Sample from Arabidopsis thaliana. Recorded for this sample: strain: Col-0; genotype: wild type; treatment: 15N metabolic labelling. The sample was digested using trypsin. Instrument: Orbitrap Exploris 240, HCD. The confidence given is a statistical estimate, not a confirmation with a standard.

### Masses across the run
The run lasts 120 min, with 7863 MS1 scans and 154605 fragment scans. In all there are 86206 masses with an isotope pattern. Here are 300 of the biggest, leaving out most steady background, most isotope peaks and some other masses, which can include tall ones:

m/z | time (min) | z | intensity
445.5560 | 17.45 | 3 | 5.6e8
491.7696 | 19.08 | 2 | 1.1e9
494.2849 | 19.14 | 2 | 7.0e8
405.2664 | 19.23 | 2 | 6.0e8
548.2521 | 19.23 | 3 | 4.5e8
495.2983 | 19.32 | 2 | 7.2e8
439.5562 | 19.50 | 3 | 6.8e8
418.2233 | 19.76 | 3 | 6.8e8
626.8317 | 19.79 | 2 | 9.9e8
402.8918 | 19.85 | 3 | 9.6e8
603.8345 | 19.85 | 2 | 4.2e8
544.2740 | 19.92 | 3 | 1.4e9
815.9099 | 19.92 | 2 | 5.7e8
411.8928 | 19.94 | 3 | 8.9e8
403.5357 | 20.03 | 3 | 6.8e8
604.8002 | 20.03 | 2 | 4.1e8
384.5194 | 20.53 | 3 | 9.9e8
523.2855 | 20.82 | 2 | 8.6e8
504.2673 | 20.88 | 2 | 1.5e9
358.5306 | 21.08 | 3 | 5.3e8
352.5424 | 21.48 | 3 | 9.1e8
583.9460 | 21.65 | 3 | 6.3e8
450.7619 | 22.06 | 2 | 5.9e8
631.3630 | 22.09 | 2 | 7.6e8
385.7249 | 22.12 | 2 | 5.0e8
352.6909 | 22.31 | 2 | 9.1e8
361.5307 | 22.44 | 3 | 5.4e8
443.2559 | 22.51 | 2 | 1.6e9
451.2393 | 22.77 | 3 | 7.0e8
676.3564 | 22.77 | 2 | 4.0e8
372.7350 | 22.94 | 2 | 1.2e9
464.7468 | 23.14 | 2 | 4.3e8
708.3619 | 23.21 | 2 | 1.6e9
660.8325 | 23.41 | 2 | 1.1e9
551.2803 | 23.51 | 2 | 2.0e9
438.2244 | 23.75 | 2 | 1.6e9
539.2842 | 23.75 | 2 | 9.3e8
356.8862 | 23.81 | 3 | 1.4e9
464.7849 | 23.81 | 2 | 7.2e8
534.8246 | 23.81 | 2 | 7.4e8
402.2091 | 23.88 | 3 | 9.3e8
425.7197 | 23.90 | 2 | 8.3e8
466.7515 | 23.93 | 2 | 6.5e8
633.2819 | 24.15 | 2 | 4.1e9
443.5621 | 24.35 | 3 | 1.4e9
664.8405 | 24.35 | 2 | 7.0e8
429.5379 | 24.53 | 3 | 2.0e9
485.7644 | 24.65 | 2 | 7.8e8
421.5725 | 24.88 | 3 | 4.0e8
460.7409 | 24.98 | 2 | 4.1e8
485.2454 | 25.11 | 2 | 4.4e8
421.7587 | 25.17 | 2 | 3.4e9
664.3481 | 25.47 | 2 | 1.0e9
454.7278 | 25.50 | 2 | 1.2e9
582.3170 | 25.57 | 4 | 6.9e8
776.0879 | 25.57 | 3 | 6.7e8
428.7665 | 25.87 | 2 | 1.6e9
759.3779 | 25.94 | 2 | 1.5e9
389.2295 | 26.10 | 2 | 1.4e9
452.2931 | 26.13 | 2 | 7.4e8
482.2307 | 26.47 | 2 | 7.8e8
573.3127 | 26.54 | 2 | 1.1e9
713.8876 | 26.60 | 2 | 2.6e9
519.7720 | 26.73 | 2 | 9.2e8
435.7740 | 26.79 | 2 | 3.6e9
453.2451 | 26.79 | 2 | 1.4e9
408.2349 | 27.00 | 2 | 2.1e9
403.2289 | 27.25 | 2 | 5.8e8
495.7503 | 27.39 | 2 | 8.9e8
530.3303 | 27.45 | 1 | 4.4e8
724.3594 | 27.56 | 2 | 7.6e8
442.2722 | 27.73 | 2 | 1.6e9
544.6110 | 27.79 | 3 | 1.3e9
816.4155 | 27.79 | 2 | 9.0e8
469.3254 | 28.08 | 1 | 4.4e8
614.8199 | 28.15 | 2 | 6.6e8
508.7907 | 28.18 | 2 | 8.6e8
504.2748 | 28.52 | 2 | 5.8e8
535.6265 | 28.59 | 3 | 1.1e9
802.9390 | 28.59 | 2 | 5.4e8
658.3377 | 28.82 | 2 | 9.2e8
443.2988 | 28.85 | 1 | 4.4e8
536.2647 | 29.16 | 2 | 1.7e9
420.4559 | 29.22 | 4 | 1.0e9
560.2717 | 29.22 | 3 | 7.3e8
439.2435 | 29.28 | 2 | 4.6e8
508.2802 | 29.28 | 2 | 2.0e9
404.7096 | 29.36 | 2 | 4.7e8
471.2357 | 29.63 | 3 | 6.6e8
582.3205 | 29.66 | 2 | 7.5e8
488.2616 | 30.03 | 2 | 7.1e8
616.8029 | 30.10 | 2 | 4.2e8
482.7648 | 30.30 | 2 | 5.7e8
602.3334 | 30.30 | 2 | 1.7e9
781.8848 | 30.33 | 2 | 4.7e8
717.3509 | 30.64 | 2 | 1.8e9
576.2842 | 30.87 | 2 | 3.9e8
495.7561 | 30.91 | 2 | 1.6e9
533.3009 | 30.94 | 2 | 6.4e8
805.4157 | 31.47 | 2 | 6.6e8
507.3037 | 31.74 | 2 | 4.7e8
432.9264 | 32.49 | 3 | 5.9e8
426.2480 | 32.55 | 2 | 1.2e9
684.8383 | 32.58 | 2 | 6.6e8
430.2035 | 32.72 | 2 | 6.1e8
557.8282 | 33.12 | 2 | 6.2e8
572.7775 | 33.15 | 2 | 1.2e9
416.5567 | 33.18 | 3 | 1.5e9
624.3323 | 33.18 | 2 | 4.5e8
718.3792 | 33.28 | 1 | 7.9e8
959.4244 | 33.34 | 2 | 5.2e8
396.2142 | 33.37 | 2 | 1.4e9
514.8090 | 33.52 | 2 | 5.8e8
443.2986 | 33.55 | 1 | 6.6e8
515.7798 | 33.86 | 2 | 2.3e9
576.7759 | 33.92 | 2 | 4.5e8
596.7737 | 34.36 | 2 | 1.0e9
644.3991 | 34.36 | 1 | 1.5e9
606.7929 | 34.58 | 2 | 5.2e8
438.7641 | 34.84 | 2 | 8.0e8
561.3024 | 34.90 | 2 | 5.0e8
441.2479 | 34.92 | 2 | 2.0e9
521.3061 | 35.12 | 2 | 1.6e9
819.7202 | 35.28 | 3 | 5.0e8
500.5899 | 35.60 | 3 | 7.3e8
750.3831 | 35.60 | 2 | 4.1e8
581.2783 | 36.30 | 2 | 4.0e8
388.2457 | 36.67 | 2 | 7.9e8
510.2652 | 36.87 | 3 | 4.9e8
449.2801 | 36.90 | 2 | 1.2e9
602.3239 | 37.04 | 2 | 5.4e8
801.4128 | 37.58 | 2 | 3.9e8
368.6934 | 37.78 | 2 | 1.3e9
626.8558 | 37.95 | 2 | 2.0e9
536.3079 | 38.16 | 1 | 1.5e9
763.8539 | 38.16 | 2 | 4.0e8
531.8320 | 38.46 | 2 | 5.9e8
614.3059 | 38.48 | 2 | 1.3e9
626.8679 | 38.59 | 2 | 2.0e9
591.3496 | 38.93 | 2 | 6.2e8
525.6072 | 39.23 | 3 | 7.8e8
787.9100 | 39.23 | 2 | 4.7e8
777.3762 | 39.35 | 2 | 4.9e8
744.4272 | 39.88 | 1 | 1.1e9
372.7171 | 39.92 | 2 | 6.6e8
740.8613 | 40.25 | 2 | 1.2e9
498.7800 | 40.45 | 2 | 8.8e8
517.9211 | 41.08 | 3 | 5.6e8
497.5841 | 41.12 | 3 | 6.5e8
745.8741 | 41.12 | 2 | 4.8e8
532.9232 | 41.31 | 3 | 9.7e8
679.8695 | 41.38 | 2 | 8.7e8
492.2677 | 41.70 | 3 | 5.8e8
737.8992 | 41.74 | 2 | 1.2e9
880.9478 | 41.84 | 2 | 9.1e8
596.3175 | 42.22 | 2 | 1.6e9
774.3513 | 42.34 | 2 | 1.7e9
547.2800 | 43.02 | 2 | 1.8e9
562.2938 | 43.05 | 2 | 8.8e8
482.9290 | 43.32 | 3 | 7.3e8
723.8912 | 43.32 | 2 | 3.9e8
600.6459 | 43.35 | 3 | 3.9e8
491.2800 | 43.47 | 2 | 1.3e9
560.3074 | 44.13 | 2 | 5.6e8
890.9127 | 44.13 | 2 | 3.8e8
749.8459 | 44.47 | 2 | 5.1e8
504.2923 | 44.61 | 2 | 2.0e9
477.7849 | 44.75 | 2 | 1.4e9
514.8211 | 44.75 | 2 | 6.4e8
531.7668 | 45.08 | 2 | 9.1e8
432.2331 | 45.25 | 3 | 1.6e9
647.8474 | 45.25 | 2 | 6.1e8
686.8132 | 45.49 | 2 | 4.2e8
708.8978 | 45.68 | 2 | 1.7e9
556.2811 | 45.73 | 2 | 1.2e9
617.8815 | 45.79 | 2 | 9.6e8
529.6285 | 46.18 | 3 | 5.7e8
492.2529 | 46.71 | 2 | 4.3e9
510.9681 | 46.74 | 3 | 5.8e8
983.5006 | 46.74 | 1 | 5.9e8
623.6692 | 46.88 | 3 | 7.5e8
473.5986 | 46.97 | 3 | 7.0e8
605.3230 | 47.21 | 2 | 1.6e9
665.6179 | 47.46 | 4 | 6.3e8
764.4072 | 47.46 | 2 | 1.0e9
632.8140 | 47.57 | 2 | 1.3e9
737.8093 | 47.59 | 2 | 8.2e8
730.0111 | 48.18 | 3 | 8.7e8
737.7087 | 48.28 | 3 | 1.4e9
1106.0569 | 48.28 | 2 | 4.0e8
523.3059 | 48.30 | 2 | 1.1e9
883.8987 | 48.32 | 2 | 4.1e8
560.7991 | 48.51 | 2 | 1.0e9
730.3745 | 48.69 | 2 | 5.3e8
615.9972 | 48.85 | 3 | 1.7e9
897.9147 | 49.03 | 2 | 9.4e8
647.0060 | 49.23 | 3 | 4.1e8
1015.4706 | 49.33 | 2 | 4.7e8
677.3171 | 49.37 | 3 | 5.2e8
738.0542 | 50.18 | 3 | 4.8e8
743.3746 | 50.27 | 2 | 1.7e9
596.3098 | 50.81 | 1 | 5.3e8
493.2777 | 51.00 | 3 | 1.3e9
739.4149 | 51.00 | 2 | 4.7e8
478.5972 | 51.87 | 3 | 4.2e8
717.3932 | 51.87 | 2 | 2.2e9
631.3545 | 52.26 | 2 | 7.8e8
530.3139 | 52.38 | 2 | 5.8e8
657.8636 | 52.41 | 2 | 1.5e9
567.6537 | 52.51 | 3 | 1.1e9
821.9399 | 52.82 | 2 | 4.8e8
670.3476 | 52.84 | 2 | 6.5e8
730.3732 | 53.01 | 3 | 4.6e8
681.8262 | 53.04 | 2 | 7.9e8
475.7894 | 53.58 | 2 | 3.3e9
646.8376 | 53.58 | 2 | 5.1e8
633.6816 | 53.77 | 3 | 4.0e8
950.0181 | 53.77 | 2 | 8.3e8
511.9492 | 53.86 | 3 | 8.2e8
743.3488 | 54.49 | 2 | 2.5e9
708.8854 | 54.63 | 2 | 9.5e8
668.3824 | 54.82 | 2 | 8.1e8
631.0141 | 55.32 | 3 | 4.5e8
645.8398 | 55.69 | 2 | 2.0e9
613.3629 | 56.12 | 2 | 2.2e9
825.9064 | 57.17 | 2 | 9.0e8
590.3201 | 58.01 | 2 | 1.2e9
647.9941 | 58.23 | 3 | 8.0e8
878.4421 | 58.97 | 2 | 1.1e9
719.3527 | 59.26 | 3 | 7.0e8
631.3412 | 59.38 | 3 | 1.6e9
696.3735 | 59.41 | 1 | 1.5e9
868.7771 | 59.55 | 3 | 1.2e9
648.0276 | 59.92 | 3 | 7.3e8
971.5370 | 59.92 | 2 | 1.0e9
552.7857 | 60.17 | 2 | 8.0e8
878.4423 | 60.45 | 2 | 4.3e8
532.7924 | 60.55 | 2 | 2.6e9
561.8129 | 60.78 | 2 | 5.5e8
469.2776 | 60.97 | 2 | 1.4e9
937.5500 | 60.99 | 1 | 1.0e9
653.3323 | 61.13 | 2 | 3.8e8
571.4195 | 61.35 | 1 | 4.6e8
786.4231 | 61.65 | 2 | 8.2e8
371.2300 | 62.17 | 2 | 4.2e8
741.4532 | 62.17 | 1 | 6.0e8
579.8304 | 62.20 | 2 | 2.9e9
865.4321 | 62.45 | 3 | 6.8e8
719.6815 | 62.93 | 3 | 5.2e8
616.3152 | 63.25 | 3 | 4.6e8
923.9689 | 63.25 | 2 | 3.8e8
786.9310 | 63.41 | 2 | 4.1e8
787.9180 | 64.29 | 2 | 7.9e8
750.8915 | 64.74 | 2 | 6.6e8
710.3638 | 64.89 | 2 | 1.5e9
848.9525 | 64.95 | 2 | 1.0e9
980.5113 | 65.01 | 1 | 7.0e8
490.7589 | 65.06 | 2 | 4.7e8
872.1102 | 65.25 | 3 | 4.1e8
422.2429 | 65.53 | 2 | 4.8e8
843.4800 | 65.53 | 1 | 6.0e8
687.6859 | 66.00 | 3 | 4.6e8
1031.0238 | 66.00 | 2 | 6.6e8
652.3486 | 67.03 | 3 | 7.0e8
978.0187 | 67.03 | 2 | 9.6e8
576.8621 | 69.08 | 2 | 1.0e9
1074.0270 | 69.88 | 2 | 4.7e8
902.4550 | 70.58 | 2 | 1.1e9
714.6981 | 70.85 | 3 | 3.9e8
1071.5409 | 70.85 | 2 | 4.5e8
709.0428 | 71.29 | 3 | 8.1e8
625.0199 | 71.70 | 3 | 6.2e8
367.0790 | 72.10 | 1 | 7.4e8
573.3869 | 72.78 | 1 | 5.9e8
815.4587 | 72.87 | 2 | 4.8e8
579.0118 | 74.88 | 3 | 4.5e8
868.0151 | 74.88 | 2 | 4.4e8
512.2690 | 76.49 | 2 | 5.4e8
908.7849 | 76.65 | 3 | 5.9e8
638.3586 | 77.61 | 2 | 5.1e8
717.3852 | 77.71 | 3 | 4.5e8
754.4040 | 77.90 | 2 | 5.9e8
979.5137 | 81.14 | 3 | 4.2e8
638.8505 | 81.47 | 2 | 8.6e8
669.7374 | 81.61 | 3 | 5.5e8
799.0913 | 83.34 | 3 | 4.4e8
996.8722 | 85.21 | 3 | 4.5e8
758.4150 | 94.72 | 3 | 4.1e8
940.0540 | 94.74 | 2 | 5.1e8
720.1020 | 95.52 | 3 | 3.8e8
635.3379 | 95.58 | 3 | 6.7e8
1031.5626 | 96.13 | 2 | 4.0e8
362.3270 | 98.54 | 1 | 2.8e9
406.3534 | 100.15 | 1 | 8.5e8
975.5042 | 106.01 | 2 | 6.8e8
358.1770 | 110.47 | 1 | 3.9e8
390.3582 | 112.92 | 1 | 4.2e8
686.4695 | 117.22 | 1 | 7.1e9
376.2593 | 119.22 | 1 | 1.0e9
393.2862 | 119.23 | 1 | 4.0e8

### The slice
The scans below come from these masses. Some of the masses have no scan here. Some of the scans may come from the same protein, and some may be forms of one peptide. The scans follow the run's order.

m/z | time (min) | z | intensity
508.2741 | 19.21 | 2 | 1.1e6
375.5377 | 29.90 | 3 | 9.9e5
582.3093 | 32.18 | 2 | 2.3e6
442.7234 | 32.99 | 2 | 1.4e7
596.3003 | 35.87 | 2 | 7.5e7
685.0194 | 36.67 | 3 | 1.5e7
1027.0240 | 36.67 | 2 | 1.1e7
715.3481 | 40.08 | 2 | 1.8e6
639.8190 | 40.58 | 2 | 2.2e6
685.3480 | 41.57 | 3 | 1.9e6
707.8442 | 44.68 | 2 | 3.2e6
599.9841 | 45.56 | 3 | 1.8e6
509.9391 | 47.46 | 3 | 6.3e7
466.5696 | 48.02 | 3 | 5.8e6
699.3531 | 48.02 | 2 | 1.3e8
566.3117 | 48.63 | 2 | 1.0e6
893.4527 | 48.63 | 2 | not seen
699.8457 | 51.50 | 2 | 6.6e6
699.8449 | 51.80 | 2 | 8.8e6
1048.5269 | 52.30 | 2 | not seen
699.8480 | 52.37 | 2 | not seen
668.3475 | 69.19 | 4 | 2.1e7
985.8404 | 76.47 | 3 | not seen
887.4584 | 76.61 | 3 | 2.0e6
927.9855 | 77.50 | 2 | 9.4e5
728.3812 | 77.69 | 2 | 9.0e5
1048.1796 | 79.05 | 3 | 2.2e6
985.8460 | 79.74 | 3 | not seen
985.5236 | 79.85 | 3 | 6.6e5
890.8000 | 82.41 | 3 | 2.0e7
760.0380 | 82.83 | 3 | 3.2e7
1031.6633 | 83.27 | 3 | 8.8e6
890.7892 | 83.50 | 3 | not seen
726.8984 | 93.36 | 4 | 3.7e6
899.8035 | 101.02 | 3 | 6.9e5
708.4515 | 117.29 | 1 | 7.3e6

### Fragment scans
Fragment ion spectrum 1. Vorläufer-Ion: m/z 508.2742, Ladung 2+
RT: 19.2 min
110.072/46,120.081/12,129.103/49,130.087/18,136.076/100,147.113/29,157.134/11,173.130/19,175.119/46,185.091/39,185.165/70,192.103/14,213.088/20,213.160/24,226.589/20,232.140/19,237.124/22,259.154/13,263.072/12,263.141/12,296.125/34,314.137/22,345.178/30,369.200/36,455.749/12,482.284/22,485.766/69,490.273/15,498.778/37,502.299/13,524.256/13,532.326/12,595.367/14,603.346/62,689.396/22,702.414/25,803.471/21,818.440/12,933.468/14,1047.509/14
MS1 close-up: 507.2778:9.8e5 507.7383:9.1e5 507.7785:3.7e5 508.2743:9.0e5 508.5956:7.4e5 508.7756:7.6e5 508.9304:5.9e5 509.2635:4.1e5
Fragment annotation: y1-H2O (129.103) | y1-NH3 (130.087) | y1 (147.113) | a2 (185.091) | b2 (213.088) | b3-H2O (296.125) | b3 (314.137) | y5 (502.299) | y6 (603.346) | y7 (702.414) | y8 (803.471)
Ranked matches:
1. DPTVTGVQAK [99%]
Protein: Uncharacterized protein (AXX17_At1g22560, A0A178W2X9)

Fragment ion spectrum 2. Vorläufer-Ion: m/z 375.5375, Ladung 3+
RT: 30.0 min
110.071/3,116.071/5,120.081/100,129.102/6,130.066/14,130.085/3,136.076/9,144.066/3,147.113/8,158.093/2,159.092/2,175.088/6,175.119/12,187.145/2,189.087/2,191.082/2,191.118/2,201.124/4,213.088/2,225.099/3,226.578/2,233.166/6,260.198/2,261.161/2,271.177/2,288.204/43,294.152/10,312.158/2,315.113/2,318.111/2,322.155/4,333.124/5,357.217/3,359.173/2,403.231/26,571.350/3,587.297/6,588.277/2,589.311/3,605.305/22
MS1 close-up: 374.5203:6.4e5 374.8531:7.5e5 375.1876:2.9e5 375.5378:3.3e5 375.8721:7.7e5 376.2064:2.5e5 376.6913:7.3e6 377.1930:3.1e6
Fragment annotation: imm H (110.071) | y1-H2O (129.102) | y1-NH3 (130.085) | y1 (147.113) | a2 (189.087) | y2 (260.198) | y5 (571.350)
Ranked matches:
1. DTSHIPDVLK [90%]
Protein: Lipid phosphate phosphatase gamma (LPPG, Q6NLA5)

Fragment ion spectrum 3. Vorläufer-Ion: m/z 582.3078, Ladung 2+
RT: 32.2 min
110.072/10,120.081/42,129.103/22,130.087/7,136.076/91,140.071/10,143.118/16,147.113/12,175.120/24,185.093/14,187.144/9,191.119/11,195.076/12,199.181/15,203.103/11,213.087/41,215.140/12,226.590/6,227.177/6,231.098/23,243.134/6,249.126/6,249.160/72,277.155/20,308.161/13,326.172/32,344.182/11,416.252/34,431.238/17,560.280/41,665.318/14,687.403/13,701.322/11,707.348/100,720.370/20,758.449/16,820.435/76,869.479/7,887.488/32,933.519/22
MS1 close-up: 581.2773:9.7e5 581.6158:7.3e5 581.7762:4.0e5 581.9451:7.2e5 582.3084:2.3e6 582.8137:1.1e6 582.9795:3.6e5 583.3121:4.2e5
Fragment annotation: imm F (120.081) | y1 (175.120) | internal TI-CO (187.144) | internal IL-CO (199.181) | a2 (203.103) | b2-H2O (213.087) | internal TI (215.140) | internal IL (227.177) | b2 (231.098) | b3-H2O (326.172) | b3 (344.182) | y3 (431.238) | y4 (560.280) | y5 (707.348) | y6 (820.435) | y7 (933.519)
Ranked matches:
1. ETILFEQQR [99%]
Protein: ATP synthase subunit b, chloroplastic (atpF, P56759)

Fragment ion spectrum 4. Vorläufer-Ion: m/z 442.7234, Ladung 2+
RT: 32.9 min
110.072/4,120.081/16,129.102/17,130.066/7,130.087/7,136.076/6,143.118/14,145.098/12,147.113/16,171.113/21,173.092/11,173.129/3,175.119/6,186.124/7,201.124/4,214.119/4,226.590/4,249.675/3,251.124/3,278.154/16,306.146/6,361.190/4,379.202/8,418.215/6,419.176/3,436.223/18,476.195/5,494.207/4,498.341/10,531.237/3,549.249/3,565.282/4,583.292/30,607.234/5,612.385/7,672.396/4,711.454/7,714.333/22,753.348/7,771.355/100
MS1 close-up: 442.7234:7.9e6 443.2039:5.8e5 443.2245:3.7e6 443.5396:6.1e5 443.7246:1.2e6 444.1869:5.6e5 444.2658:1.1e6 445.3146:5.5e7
Fragment annotation: imm F (120.081) | y1-H2O (129.102) | y1-NH3 (130.087) | a2 (143.118) | y1 (147.113) | b2 (171.113) | y2 (278.154) | internal FGT (306.146) | y3-H2O (361.190) | y3 (379.202) | y4-H2O (418.215) | y4 (436.223) | y5-H2O (565.282) | y5 (583.292) | y6 (714.333) | y7-H2O (753.348) | y7 (771.355)
Ranked matches:
1. IGMFGTMK [99%]
Protein: ATP synthase subunit b, chloroplastic (atpF, P56759)

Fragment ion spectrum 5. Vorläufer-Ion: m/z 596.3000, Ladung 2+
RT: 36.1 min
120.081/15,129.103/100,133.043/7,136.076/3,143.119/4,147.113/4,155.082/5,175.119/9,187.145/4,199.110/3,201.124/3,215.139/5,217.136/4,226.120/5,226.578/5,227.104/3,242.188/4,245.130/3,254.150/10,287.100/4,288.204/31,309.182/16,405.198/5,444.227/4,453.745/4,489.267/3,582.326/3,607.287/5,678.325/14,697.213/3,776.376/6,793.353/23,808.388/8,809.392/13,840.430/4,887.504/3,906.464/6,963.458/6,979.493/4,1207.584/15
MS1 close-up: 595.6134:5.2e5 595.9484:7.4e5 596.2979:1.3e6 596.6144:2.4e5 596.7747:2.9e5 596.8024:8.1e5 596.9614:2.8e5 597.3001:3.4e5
Fragment annotation: none made
Ranked matches: no reliable match

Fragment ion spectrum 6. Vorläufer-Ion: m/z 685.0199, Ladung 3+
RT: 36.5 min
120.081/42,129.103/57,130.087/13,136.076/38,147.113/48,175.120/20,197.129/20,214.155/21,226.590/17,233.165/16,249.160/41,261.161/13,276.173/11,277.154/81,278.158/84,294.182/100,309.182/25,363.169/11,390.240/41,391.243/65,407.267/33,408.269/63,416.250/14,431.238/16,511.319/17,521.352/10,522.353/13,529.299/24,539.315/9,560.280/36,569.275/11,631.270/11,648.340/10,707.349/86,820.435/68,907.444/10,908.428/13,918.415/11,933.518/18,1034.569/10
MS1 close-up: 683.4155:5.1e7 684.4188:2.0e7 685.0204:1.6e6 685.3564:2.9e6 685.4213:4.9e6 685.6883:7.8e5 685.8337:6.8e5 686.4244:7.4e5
Against scan 3, the neutral mass is about 889.44 Da heavier. Recurring here: that scan's y1, y3, y4, y5, y6 and y7.
Fragment annotation: imm F (120.081) | imm Y (136.076) | y1 (175.120) | a2 (214.155) | y3 (431.238) | y4 (560.280) | b5-NH3 (631.270) | y5 (707.349) | y6 (820.435) | y7 (933.518) | y8 (1034.569)
Ranked matches:
1. QLENYKNETILFEQQR [90%]
Protein: ATP synthase subunit b, chloroplastic (atpF, P56759)

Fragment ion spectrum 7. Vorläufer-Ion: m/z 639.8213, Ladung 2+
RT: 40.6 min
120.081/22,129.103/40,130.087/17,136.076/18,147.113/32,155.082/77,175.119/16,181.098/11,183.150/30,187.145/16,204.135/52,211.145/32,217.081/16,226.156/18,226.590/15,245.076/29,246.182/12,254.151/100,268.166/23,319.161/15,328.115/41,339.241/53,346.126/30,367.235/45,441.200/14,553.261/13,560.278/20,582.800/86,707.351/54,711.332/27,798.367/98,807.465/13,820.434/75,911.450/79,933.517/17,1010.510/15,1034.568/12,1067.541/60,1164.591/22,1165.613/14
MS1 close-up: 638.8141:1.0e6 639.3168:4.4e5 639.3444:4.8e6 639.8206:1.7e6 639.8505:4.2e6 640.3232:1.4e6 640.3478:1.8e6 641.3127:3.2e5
Compared with scan 3, the neutral mass is about 115.03 Da heavier. The peaks in common include scan 3's y1, y4, y5, y6 and y7. Moved by the same mass: scan 3's b2 to 346.126 (b3 here).
Fragment annotation: imm F (120.081) | y1 (175.119) | a2 (217.081) | b2 (245.076) | b3-H2O (328.115) | b3 (346.126) | b4-H2O (441.200) | y4 (560.278) | y5 (707.351) | y6 (820.434) | y7 (933.517) | y8 (1034.568)
Ranked matches:
1. N(+0.98)ETILFEQQR [95%]
Protein: ATP synthase subunit b, chloroplastic (atpF, P56759)

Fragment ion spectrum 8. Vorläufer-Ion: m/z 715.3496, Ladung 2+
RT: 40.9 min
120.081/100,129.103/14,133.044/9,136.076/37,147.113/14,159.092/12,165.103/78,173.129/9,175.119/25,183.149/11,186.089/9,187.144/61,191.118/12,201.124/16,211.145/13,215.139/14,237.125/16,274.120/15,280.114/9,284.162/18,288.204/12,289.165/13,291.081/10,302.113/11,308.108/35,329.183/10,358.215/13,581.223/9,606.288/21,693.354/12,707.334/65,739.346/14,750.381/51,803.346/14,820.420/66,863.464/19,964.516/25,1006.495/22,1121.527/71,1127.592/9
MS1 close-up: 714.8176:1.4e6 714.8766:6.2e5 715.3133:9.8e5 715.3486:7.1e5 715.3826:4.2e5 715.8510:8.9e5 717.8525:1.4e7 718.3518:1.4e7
Fragment annotation: imm F (120.081) | y1-H2O (129.103) | y1 (147.113) | a2 (187.144) | b2 (215.139) | b3 (329.183) | y7 (803.346)
Ranked matches:
1. TINANIGM(+31.99)FGTMK [25%]
2. TINANIGMFGTM(+31.99)K [10%]
The site of the modification is ambiguous.
Protein: ATP synthase subunit b, chloroplastic (atpF, P56759), if the peptide is right

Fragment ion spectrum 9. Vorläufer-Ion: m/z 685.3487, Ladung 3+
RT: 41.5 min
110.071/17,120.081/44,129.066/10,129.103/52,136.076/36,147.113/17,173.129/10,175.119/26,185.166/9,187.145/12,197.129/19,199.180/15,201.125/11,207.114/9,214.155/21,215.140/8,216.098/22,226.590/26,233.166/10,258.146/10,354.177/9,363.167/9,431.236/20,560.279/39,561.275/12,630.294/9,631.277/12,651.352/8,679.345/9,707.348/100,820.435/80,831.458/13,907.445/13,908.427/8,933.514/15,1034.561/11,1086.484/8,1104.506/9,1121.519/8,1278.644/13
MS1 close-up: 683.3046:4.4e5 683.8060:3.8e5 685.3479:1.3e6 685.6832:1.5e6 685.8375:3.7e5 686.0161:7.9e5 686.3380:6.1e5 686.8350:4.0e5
Relative to scan 6, the neutral mass is about 0.99 Da heavier. Recurring here: that scan's y1, y3, y4, y5, y6, y7 and y8.
Fragment annotation: imm F (120.081) | imm Y (136.076) | y1 (175.119) | internal TI-CO (187.145) | internal TI-H2O (197.129) | a2 (214.155) | internal TI (215.140) | y5(2+) (354.177) | y3 (431.236) | y4 (560.279) | b5-H2O (630.294) | b5-NH3 (631.277) | precursor-H2O(3+) (679.345) | y5 (707.348) | y6 (820.435) | y7 (933.514) | y8 (1034.561) | b9 (1121.519) | y10 (1278.644)
Ranked matches:
1. QLENYKN(+0.98)ETILFEQQR [90%]
Protein: ATP synthase subunit b, chloroplastic (atpF, P56759)

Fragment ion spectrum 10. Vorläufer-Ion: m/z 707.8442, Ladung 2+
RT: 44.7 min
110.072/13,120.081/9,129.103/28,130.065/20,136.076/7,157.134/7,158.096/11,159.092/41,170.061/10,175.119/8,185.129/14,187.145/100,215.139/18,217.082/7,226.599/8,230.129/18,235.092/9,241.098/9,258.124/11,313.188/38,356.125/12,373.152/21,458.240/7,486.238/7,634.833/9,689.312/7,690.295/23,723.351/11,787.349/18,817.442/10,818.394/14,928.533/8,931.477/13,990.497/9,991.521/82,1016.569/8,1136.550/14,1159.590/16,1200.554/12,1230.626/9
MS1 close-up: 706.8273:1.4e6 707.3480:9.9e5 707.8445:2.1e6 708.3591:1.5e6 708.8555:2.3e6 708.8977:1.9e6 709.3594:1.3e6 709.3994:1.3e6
Fragment annotation: none made
Ranked matches: no reliable match

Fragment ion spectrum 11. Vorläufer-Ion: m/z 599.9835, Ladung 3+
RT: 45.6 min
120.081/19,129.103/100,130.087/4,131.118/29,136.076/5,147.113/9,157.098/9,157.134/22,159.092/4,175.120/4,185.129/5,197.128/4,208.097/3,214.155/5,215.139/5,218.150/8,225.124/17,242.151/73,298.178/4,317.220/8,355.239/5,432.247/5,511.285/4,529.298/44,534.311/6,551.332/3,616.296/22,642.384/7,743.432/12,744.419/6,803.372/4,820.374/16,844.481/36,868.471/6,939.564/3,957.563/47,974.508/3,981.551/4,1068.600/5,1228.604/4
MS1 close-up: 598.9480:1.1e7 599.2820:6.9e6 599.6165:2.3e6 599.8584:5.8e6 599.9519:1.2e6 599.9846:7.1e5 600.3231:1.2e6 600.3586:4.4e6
Fragment annotation: a2 (157.134) | y1 (175.120) | b2 (185.129) | a3 (214.155) | b3 (242.151) | y7 (868.471) | y8 (981.551) | y10 (1228.604)
Ranked matches:
1. AIGTLNSC(+57.02)LSNELHLR [55%]
Protein: ATP synthase subunit b, chloroplastic (atpF, P56759), if the peptide is right

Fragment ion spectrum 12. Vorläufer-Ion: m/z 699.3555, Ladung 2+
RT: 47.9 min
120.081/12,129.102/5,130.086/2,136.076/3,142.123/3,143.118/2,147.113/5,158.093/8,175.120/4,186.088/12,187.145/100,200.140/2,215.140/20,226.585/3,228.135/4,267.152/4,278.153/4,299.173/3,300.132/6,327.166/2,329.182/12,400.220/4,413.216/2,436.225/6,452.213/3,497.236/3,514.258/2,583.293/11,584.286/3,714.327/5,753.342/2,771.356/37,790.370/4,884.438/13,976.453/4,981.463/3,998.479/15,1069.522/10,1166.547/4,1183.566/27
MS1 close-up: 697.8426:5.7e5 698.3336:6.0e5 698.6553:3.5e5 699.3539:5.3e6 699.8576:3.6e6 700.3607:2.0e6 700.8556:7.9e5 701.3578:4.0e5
Against scan 4, this peptide measures about 513.26 Da heavier. The peaks in common include scan 4's y1, y2, y4, y5, y6 and y7.
Fragment annotation: imm F (120.081) | y1-H2O (129.102) | y1-NH3 (130.086) | y1 (147.113) | internal NA-CO (158.093) | internal NA (186.088) | a2 (187.145) | internal IN-CO (200.140) | b2 (215.140) | internal IN (228.135) | y2 (278.153) | internal INA (299.173) | internal NAN (300.132) | b3 (329.182) | b4 (400.220) | internal INAN (413.216) | y4 (436.225) | b5-NH3 (497.236) | b5 (514.258) | y5 (583.293) | y6 (714.327) | y7-H2O (753.342) | y7 (771.356) | y8 (884.438) | y9-NH3 (981.463) | y9 (998.479) | y10 (1069.522) | y11-NH3 (1166.547) | y11 (1183.566)
Ranked matches:
1. TINANIGMFGTMK [99%]
Protein: ATP synthase subunit b, chloroplastic (atpF, P56759)

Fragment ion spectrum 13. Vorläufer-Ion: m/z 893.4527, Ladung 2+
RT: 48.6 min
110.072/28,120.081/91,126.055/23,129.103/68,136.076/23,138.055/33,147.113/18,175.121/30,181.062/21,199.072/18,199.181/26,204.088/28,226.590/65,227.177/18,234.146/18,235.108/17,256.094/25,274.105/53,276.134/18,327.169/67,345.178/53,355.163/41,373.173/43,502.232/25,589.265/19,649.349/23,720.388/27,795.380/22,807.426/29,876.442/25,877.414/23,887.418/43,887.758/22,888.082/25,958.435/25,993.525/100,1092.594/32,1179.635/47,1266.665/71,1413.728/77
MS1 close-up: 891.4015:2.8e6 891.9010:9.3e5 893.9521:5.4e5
Fragment annotation: imm F (120.081) | y1-H2O (129.103) | y1 (147.113) | b2-H2O (199.072) | y2 (234.146) | internal FS (235.108) | b3-H2O (256.094) | b3 (274.105) | a4 (345.178) | b4-H2O (355.163) | b4 (373.173) | b5-H2O (502.232) | b6-H2O (589.265) | y6 (649.349) | y7 (720.388) | y8 (807.426) | y9-H2O (876.442) | y10 (993.525) | y11 (1092.594) | y12 (1179.635) | y13 (1266.665) | y14 (1413.728)
Ranked matches:
1. ESGVFSSVVSSASTNLSK [99%]
Protein: Glycosyltransferase-like KOBITO 1 (ELD1, Q9C9Z9)

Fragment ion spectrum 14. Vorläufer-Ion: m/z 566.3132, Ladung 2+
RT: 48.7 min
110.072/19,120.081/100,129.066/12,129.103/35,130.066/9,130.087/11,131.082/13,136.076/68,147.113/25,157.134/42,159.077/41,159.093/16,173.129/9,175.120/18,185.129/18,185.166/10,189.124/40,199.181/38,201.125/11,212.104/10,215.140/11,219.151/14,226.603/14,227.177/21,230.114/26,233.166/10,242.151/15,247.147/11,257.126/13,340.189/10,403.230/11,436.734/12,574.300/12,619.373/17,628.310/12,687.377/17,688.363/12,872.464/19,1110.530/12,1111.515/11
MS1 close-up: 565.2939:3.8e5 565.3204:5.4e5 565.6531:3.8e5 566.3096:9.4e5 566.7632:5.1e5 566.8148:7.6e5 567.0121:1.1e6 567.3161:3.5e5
Fragment annotation: imm F (120.081) | y2 (189.124) | a2 (219.151) | y3-H2O (242.151) | b2 (247.147) | internal QGA (257.126) | b5 (574.300) | b8 (872.464)
Ranked matches:
1. VFQQALQGAIG [80%]
2. VFQQALQGALG [5%]
I/L variants: identical fragment masses.
Protein: ATP synthase subunit b, chloroplastic (atpF, P56759)

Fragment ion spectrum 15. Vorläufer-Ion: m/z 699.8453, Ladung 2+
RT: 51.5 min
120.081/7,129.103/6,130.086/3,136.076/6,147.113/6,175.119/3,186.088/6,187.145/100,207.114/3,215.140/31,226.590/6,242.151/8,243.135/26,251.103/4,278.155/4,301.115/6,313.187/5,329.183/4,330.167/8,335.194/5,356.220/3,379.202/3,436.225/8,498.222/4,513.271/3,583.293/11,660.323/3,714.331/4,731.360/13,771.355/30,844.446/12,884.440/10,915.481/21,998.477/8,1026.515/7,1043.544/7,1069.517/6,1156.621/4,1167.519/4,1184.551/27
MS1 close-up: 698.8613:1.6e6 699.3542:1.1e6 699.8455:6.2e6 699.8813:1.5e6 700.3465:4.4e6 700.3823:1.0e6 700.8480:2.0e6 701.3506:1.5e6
Compared with scan 12, the neutral mass is about 0.98 Da heavier. Shared peaks include scan 12's y2, y4, y5, y6, y7, y8, y9 and y10. Moved by the same mass: that scan's b3 to 330.167, y11 to 1184.551.
Fragment annotation: imm F (120.081) | y1-H2O (129.103) | y1-NH3 (130.086) | y1 (147.113) | internal AN (186.088) | a2 (187.145) | b2 (215.140) | y2 (278.155) | internal N(+0.98)AN (301.115) | b3 (330.167) | y3 (379.202) | y4 (436.225) | b5-NH3 (498.222) | y5 (583.293) | y6 (714.331) | y7 (771.355) | y8 (884.440) | y9 (998.477) | y10 (1069.517) | y11-NH3 (1167.519) | y11 (1184.551)
Ranked matches:
1. TIN(+0.98)ANIGMFGTMK [99%]
Protein: ATP synthase subunit b, chloroplastic (atpF, P56759)

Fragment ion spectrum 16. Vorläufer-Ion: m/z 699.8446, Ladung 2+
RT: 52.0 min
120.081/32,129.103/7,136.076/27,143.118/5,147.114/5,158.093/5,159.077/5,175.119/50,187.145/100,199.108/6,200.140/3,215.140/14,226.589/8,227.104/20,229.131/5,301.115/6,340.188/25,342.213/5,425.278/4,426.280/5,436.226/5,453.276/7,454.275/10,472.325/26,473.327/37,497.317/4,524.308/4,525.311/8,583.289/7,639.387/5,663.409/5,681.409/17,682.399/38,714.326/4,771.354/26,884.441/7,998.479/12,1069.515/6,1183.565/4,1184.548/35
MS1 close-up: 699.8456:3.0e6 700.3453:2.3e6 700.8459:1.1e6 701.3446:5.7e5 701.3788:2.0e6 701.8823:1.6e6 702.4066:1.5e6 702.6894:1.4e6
Same precursor as scan 15. Shared peaks include that scan's y4, y5, y6, y7, y8, y9, y10 and y11.
Fragment annotation: imm F (120.081) | y1-H2O (129.103) | y1 (147.114) | internal GT (159.077) | a2 (187.145) | b2 (215.140) | internal N(+0.98)AN (301.115) | y4 (436.226) | y5 (583.289) | y6 (714.326) | y7 (771.354) | y8 (884.441) | y9 (998.479) | y10 (1069.515) | y11 (1184.548)
Ranked matches:
1. TIN(+0.98)ANIGMFGTMK [98%]
Protein: ATP synthase subunit b, chloroplastic (atpF, P56759)

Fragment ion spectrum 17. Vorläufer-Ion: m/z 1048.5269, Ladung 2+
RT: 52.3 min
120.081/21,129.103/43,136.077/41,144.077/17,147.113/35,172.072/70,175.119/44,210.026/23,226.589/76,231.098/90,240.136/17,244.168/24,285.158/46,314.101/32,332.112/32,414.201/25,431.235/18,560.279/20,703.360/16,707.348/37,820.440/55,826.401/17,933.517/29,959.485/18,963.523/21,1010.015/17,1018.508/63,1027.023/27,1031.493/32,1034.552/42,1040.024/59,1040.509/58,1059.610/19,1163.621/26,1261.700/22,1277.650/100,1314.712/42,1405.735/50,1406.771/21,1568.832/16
Against scan 6, this peptide measures about 43.00 Da heavier. Shared peaks include that scan's y1, y3, y4, y5, y6, y7 and y8.
Fragment annotation: imm F (120.081) | imm Y (136.077) | a1 (144.077) | b1 (172.072) | y1 (175.119) | internal ET (231.098) | b2 (285.158) | b3 (414.201) | y3 (431.235) | y4 (560.279) | y5 (707.348) | y6 (820.440) | y7 (933.517) | y8 (1034.552) | precursor-NH3(2+) (1040.024) | y9 (1163.621) | y10 (1277.650) | y11 (1405.735) | y12 (1568.832)
Ranked matches:
1. (+43.01)-QLENYKNETILFEQQR [90%]
Protein: ATP synthase subunit b, chloroplastic (atpF, P56759)

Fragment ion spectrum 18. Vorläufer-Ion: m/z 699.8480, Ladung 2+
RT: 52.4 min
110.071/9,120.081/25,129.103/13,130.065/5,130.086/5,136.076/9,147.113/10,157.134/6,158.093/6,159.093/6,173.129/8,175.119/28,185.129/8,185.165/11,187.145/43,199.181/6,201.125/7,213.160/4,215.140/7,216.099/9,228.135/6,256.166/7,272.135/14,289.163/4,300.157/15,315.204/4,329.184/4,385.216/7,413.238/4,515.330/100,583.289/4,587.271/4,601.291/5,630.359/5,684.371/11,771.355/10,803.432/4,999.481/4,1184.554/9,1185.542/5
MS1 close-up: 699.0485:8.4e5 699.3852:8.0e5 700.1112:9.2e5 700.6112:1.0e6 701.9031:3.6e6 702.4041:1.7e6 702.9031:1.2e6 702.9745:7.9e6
Same precursor as scan 15. A modification may sit on another residue here, which would move the fragments between the two sites. Shared peaks include that scan's b2, y1, y5, y7 and y11.
Fragment annotation: imm F (120.081) | y1-H2O (129.103) | y1-NH3 (130.086) | y1 (147.113) | a2 (187.145) | b2 (215.140) | internal AN(+0.98)I (300.157) | b3 (329.184) | y5 (583.289) | y7 (771.355) | y11 (1184.554)
Ranked matches:
1. TINAN(+0.98)IGMFGTMK [80%]
Protein: ATP synthase subunit b, chloroplastic (atpF, P56759), if the peptide is right

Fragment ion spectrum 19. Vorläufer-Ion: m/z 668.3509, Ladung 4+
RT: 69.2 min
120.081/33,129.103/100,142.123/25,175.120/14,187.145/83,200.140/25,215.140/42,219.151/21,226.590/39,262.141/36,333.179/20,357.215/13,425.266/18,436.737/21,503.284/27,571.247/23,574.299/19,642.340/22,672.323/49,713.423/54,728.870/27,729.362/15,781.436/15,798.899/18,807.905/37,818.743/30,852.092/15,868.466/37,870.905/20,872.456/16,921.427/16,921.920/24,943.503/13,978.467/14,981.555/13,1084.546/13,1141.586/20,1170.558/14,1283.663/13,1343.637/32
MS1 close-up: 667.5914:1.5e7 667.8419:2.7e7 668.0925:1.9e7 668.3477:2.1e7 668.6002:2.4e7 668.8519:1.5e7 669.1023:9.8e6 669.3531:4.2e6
Fragment annotation: imm F (120.081) | y1 (175.120) | a2 (219.151) | y3 (425.266) | b5 (574.299) | y11(2+) (672.323) | y12(2+) (728.870) | y6 (781.436) | y14-H2O(2+) (798.899) | y14(2+) (807.905) | y7 (868.466) | b8 (872.456) | b9 (943.503) | y8 (981.555) | y20(2+) (1084.546) | y9 (1141.586) | y11 (1343.637)
Ranked matches:
1. VFQQALQGAIGTLN(+0.98)SC(+57.02)LSNELHLR [95%]
Protein: ATP synthase subunit b, chloroplastic (atpF, P56759)

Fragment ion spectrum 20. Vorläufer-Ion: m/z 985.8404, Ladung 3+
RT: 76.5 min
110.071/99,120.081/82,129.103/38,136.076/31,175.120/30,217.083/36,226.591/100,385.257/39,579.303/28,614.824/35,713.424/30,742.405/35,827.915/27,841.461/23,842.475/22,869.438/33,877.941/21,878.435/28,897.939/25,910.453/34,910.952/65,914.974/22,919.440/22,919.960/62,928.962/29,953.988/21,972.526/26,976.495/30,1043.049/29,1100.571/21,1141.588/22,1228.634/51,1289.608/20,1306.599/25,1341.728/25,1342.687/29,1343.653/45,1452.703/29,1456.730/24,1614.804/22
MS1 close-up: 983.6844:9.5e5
Relative to scan 19, this peptide measures about 285.12 Da heavier. The peaks in common include scan 19's y1 and y11. Shifted by that mass: scan 19's b9 to 1228.634 (b11 here).
Fragment annotation: imm H (110.071) | imm F (120.081) | y1 (175.120) | b10(2+) (579.303) | b11(2+) (614.824) | y7 (869.438) | y17-NH3(2+) (919.960) | b8 (972.526) | b9 (1100.571) | b11 (1228.634) | b12 (1341.728) | y11 (1343.653) | y12 (1456.730) | y14 (1614.804)
Ranked matches:
1. ERVFQQALQGAIGTLNSC(+57.02)LSN(+0.98)ELHLR [65%]
2. ERVFQQALQGAIGTLN(+0.98)SC(+57.02)LSNELHLR [15%]
The site of the modification is ambiguous.
Protein: ATP synthase subunit b, chloroplastic (atpF, P56759), if the peptide is right

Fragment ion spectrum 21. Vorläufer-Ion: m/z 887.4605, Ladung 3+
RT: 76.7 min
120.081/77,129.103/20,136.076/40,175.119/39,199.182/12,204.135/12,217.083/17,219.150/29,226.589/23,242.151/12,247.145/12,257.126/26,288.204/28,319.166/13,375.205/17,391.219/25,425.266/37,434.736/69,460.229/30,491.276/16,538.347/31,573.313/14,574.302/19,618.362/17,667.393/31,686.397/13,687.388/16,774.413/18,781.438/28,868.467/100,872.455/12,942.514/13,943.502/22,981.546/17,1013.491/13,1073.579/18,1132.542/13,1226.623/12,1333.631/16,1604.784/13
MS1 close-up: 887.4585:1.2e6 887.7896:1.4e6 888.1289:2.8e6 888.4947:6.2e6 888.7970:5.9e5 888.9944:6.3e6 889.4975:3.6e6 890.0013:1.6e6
Relative to scan 19, the neutral mass is about 10.01 Da lighter. Recurring here: scan 19's b5, b8, b9, y1, y3, y6, y7 and y8. Shifted by that mass: that scan's y11 to 1333.631.
Fragment annotation: imm F (120.081) | y1 (175.119) | a2 (219.150) | internal LQ (242.151) | b2 (247.145) | internal QQ (257.126) | y2 (288.204) | b3 (375.205) | y6(2+) (391.219) | y3 (425.266) | y7(2+) (434.736) | y8(2+) (491.276) | y4 (538.347) | b5 (574.302) | y5 (667.393) | b6 (687.388) | y6 (781.438) | y7 (868.467) | b8 (872.455) | b9 (943.502) | y8 (981.546) | y9 (1132.542) | y11 (1333.631) | y14 (1604.784)
Ranked matches:
1. VFQQALQGAIGTLNSC(+47.98)LSNELHLR [90%]
Protein: ATP synthase subunit b, chloroplastic (atpF, P56759)

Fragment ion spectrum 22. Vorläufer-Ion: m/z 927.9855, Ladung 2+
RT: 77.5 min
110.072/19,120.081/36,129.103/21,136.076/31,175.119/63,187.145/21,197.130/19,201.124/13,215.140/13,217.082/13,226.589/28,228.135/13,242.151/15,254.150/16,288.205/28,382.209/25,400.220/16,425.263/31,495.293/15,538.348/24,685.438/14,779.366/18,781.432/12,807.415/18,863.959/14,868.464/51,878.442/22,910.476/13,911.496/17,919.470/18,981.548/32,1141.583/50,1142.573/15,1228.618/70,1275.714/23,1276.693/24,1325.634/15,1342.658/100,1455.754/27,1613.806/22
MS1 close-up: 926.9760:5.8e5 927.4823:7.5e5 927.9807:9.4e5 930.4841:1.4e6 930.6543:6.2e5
Compared with scan 21, the neutral mass is about 805.40 Da lighter. Shared peaks include that scan's y1, y2, y3, y4, y6, y7 and y8.
Fragment annotation: imm H (110.072) | y1 (175.119) | internal TL-CO (187.145) | internal TL-H2O (197.130) | internal LS (201.124) | internal TL (215.140) | internal LN (228.135) | b3 (242.151) | y2 (288.205) | b5-H2O (382.209) | b5 (400.220) | y3 (425.263) | b6-H2O (495.293) | y4 (538.348) | y6 (781.432) | y14(2+) (807.415) | y15(2+) (863.959) | y7 (868.464) | precursor-NH3(2+) (919.470) | y8 (981.548) | y9 (1141.583) | y10 (1228.618) | y11-NH3 (1325.634) | y11 (1342.658) | y12 (1455.754) | y14 (1613.806)
Ranked matches:
1. GAIGTLNSC(+57.02)LSNELHLR [99%]
Protein: ATP synthase subunit b, chloroplastic (atpF, P56759)

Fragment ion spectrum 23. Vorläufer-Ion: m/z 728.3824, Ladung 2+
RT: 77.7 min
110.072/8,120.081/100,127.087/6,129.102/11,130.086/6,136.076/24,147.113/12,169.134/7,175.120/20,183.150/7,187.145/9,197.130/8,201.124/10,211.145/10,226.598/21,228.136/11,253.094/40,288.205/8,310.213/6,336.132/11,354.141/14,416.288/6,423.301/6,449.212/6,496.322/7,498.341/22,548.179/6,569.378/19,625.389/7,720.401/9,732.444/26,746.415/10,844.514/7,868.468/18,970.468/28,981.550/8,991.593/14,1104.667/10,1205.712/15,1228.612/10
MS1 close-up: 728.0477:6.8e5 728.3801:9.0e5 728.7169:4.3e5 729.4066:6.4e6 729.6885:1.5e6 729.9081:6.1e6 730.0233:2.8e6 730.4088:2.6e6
Against scan 22, this peptide measures about 399.21 Da lighter. Shared peaks include scan 22's y1, y2, y7, y8 and y10.
Fragment annotation: imm H (110.072) | y1 (175.120) | b2 (228.136) | y2 (288.205) | y7 (868.468) | y8 (981.550) | y10 (1228.612)
Ranked matches:
1. LNSC(+57.02)LSNELHLR [75%]
Protein: ATP synthase subunit b, chloroplastic (atpF, P56759), if the peptide is right

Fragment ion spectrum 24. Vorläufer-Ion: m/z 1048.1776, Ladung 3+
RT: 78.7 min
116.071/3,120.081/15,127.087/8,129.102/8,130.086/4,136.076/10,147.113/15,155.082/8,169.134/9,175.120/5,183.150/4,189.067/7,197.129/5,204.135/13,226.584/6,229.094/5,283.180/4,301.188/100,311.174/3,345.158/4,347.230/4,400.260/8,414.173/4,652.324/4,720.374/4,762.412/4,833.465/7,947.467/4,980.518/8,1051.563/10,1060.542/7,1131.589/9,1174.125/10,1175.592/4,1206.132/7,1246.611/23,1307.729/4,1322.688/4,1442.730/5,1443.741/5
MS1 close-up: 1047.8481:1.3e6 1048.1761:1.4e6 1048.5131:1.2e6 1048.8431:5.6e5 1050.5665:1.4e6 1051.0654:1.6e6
Fragment annotation: none made
Ranked matches: unassigned

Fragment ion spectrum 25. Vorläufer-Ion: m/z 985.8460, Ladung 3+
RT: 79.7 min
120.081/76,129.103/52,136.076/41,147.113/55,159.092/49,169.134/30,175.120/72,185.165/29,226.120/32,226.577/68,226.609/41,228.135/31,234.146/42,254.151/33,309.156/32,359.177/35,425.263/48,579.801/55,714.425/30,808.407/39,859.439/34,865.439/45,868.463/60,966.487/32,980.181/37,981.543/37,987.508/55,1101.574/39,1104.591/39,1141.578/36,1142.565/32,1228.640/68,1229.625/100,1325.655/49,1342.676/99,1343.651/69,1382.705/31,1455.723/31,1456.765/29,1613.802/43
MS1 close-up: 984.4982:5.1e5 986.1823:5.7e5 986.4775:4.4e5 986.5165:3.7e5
Relative to scan 19, this peptide measures about 285.14 Da heavier. Shared peaks include scan 19's y1, y3, y7, y8 and y9. Shifted by that mass: scan 19's b5 to 859.439 (b7 here).
Fragment annotation: imm F (120.081) | y1 (175.120) | internal LN (228.135) | y3 (425.263) | b10(2+) (579.801) | b7 (859.439) | y7 (868.463) | precursor-NH3(3+) (980.181) | y8 (981.543) | b9 (1101.574) | y9 (1141.578) | b11 (1229.625) | b24-H2O(2+) (1325.655) | y11 (1342.676) | b13-NH3 (1382.705) | y12 (1455.723) | y14 (1613.802)
Ranked matches:
1. ERVFQQALQ(+0.98)GAIGTLNSC(+57.02)LSNELHLR [80%]
Protein: ATP synthase subunit b, chloroplastic (atpF, P56759), if the peptide is right

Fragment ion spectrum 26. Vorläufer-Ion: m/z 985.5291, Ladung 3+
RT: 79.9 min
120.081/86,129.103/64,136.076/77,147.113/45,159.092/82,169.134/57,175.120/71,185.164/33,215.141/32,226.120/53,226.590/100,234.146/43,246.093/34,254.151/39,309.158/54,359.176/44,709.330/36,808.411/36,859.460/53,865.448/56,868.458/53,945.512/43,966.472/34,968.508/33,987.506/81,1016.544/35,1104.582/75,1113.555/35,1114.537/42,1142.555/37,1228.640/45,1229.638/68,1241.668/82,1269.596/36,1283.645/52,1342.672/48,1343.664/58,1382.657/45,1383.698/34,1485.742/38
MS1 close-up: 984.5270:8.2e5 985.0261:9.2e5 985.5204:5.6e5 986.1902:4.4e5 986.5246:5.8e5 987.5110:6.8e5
Compared with scan 22, this peptide measures about 1099.61 Da heavier. Shared peaks include that scan's y1, y7 and y11.
Fragment annotation: imm F (120.081) | y1 (175.120) | b7 (859.460) | y7 (868.458) | b18(2+) (987.506) | b11 (1228.640) | y11 (1342.672) | y11 iso1 (1343.664)
Ranked matches:
1. ERVFQQALQGAIGTLNSC(+57.02)LSNELHLR [60%]
Protein: ATP synthase subunit b, chloroplastic (atpF, P56759), if the peptide is right

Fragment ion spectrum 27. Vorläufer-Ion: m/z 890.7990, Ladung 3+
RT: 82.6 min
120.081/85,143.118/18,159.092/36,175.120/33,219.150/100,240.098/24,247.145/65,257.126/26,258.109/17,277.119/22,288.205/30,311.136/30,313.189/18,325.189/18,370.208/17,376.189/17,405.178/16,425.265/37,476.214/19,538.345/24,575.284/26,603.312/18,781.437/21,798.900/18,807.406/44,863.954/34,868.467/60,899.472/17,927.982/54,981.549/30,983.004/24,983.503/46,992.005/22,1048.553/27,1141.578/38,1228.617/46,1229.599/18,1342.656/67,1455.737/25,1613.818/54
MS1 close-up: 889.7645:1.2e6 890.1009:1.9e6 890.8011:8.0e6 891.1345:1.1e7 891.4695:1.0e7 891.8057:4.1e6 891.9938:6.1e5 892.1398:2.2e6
The same neutral mass as scan 19, in a different charge state, but 13 min later. A modification may sit on another residue here, which would move the fragments between the two sites. Shared peaks include that scan's y1, y3, y6, y7, y8 and y9.
Fragment annotation: imm F (120.081) | y1 (175.120) | a2 (219.150) | b2 (247.145) | internal QGA (257.126) | internal Q(+0.98)Q (258.109) | internal FQ(+0.98) (277.119) | y2 (288.205) | internal QAL (313.189) | internal ALQG (370.208) | b3 (376.189) | internal FQ(+0.98)Q (405.178) | y3 (425.265) | internal FQ(+0.98)QA (476.214) | y4 (538.345) | b5 (575.284) | y6 (781.437) | y14-NH3(2+) (798.900) | y14(2+) (807.406) | y15(2+) (863.954) | y7 (868.467) | y16(2+) (899.472) | y17(2+) (927.982) | y8 (981.549) | y18-H2O(2+) (983.004) | y18-NH3(2+) (983.503) | y18(2+) (992.005) | y19(2+) (1048.553) | y9 (1141.578) | y10 (1228.617) | y11 (1342.656) | y12 (1455.737) | y14 (1613.818)
Ranked matches:
1. VFQ(+0.98)QALQGAIGTLNSC(+57.02)LSNELHLR [95%]
Protein: ATP synthase subunit b, chloroplastic (atpF, P56759)

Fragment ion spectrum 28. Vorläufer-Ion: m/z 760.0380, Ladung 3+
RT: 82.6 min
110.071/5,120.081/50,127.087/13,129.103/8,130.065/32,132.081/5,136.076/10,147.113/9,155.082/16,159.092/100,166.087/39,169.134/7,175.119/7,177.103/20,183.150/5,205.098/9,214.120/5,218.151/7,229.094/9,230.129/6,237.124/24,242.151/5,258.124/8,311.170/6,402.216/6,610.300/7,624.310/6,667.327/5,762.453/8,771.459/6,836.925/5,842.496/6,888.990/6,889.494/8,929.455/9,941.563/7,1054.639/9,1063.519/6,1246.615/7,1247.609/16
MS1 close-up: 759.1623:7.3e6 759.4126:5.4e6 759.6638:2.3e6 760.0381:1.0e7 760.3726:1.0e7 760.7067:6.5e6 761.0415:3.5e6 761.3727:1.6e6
Fragment annotation: none made
Ranked matches: unassigned

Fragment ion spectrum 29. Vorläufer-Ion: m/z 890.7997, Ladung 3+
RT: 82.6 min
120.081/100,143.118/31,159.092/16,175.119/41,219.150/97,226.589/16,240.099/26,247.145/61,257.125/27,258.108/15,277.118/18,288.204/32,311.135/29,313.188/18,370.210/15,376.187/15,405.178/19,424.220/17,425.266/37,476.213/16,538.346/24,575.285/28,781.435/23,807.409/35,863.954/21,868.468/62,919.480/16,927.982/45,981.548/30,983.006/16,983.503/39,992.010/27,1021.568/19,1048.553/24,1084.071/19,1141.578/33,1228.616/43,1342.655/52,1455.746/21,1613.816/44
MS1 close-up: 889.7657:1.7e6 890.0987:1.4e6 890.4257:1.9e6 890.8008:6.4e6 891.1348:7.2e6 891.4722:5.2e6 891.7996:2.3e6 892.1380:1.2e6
Same precursor as scan 27 and at about the same time. Recurring here: that scan's y11, y12, y14, y14(2+), y15(2+), y17(2+), y18(2+) and y19(2+).
Fragment annotation: imm F (120.081) | y1 (175.119) | a2 (219.150) | b2 (247.145) | internal QGA (257.125) | internal Q(+0.98)Q (258.108) | internal FQ(+0.98) (277.118) | y2 (288.204) | internal QAL (313.188) | internal ALQG (370.210) | b3 (376.187) | internal FQ(+0.98)Q (405.178) | y3 (425.266) | internal FQ(+0.98)QA (476.213) | y4 (538.346) | b5 (575.285) | y6 (781.435) | y14(2+) (807.409) | y15(2+) (863.954) | y7 (868.468) | y17(2+) (927.982) | y8 (981.548) | y18-H2O(2+) (983.006) | y18-NH3(2+) (983.503) | y18(2+) (992.010) | y19(2+) (1048.553) | y20(2+) (1084.071) | y9 (1141.578) | y10 (1228.616) | y11 (1342.655) | y12 (1455.746) | y14 (1613.816)
Ranked matches:
1. VFQ(+0.98)QALQGAIGTLNSC(+57.02)LSNELHLR [95%]
Protein: ATP synthase subunit b, chloroplastic (atpF, P56759)

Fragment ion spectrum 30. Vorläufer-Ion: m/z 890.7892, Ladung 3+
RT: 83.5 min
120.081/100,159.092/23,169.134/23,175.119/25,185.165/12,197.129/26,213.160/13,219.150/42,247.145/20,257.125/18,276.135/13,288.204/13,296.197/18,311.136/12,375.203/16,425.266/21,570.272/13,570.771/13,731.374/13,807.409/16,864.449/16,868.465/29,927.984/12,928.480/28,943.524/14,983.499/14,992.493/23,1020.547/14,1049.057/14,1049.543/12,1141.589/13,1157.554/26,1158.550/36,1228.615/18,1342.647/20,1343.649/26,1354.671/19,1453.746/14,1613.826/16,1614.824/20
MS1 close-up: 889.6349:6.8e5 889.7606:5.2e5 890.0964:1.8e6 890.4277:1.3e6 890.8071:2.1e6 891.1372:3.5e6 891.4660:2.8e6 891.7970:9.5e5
The same neutral mass as scan 19, in a different charge state, but 14 min later. A modification may sit on another residue here, which would move the fragments between the two sites. Recurring here: that scan's y1, y3, y7 and y9.
Fragment annotation: imm F (120.081) | y1 (175.119) | a2 (219.150) | b2 (247.145) | internal QQ (257.125) | internal FQ (276.135) | y2 (288.204) | b3 (375.203) | y3 (425.266) | y14(2+) (807.409) | y7 (868.465) | y17(2+) (927.984) | y18-H2O(2+) (983.499) | y18(2+) (992.493) | y19(2+) (1049.057) | y9 (1141.589) | y10 (1228.615) | y11 (1342.647) | y11 iso1 (1343.649) | y14 (1613.826) | y14 iso1 (1614.824)
Ranked matches:
1. VFQQALQ(+0.98)GAIGTLNSC(+57.02)LSNELHLR [90%]
Protein: ATP synthase subunit b, chloroplastic (atpF, P56759)

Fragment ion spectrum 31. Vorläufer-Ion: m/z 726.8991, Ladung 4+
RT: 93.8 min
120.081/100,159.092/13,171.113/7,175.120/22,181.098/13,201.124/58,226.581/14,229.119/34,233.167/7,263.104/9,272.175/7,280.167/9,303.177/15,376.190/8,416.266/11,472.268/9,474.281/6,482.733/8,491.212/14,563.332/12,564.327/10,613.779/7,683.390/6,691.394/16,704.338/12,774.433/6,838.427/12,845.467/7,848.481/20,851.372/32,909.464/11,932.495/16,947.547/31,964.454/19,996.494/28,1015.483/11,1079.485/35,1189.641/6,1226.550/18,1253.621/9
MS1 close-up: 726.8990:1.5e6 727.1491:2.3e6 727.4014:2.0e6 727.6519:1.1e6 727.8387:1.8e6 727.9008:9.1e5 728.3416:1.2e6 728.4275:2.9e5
Fragment annotation: none made
Ranked matches: no peptide assigned
Some peaks fit a peptide that may have been co-isolated: DLFDIM(+15.99)DDWLR, 2+, precursor 727.84. Ions: y1 (175.120) | b2 (229.119) | y3 (474.281) | b4 (491.212) | y5 (704.338) | y6 (851.372) | y7 (964.454) | y8 (1079.485) | y9 (1226.550)

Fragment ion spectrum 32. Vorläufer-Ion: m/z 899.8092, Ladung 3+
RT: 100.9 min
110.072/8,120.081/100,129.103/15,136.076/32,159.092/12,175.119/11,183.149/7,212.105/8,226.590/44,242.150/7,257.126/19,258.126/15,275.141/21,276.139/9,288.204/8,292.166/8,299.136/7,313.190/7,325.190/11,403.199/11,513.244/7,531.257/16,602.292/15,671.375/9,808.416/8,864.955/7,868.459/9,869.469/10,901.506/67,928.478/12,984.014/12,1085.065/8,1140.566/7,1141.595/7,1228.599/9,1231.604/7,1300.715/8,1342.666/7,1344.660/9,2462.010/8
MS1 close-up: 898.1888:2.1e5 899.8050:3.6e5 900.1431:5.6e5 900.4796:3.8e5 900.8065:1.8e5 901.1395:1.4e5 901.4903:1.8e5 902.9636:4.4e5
Fragment annotation: imm H (110.072) | imm F (120.081) | y1 (175.119) | internal LQ (242.150) | b2-H2O (257.126) | b2 (275.141) | y2 (288.204) | y5-H2O(2+) (325.190) | b3 (403.199) | b4-H2O (513.244) | b4 (531.257) | b5 (602.292) | y22(3+) (808.416) | y7 (868.459) | b11 (1141.595) | y10 (1228.599) | y11 (1342.666)
Ranked matches:
1. (+27.99)-VFQQALQGAIGTLNSC(+57.02)LSNELHLR [40%]
Protein: ATP synthase subunit b, chloroplastic (atpF, P56759), if the peptide is right

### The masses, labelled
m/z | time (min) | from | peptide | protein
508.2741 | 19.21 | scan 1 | DPTVTGVQAK | Uncharacterized protein (A0A178W2X9)
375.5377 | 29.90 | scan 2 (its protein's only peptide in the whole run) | DTSHIPDVLK | LPPG (rests on one peptide)
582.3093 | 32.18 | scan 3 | ETILFEQQR | atpF
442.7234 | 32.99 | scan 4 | IGMFGTMK | atpF
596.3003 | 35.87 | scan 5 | unlabelled | -
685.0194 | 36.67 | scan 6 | QLENYKNETILFEQQR | atpF
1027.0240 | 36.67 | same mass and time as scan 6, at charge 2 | QLENYKNETILFEQQR | atpF
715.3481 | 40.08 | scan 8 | TINANIGM(+31.99)FGTMK (only a guess) | atpF, if the peptide is right
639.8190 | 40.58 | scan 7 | N(+0.98)ETILFEQQR | atpF
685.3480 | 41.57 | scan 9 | QLENYKN(+0.98)ETILFEQQR | atpF
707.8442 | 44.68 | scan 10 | unlabelled | -
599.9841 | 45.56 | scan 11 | AIGTLNSC(+57.02)LSNELHLR (uncertain) | atpF, if the peptide is right
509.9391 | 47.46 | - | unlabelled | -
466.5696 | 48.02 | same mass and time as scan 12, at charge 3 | TINANIGMFGTMK | atpF
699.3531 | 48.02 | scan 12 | TINANIGMFGTMK | atpF
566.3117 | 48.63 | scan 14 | VFQQALQGAIG (I or L uncertain) | atpF
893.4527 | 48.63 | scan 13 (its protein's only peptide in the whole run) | ESGVFSSVVSSASTNLSK | ELD1 (rests on one peptide)
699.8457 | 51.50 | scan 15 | TIN(+0.98)ANIGMFGTMK | atpF
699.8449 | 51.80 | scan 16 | TIN(+0.98)ANIGMFGTMK | atpF
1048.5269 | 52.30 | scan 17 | (+43.01)-QLENYKNETILFEQQR | atpF
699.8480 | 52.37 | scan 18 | TINAN(+0.98)IGMFGTMK (uncertain) | atpF, if the peptide is right
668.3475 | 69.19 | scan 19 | VFQQALQGAIGTLN(+0.98)SC(+57.02)LSNELHLR | atpF
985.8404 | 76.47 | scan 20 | ERVFQQALQGAIGTLNSC(+57.02)LSN(+0.98)ELHLR (uncertain) | atpF, if the peptide is right
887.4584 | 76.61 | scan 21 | VFQQALQGAIGTLNSC(+47.98)LSNELHLR | atpF
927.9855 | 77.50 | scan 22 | GAIGTLNSC(+57.02)LSNELHLR | atpF
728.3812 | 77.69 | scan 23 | LNSC(+57.02)LSNELHLR (uncertain) | atpF, if the peptide is right
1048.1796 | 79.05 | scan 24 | unlabelled | -
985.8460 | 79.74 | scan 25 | ERVFQQALQ(+0.98)GAIGTLNSC(+57.02)LSNELHLR (uncertain) | atpF, if the peptide is right
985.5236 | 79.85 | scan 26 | ERVFQQALQGAIGTLNSC(+57.02)LSNELHLR (uncertain) | atpF, if the peptide is right
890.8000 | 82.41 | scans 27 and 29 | VFQ(+0.98)QALQGAIGTLNSC(+57.02)LSNELHLR | atpF
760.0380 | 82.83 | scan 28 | unlabelled | -
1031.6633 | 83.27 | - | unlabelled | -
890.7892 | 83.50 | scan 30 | VFQQALQ(+0.98)GAIGTLNSC(+57.02)LSNELHLR | atpF
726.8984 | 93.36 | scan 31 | unlabelled | -
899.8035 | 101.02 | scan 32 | (+27.99)-VFQQALQGAIGTLNSC(+57.02)LSNELHLR (only a guess) | atpF, if the peptide is right
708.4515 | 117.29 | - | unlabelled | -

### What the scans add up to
- Scans 3, 4, 6, 7, 9, 12, 14, 15, 16, 17, 19, 21, 22, 27, 29 and 30: 8 peptides of ATP synthase subunit b, chloroplastic (atpF, P56759). These scans cover residues 120-135 and 144-180 of its 184 residues. Scans 8, 11, 18, 20, 23, 25, 26 and 32 may belong here too.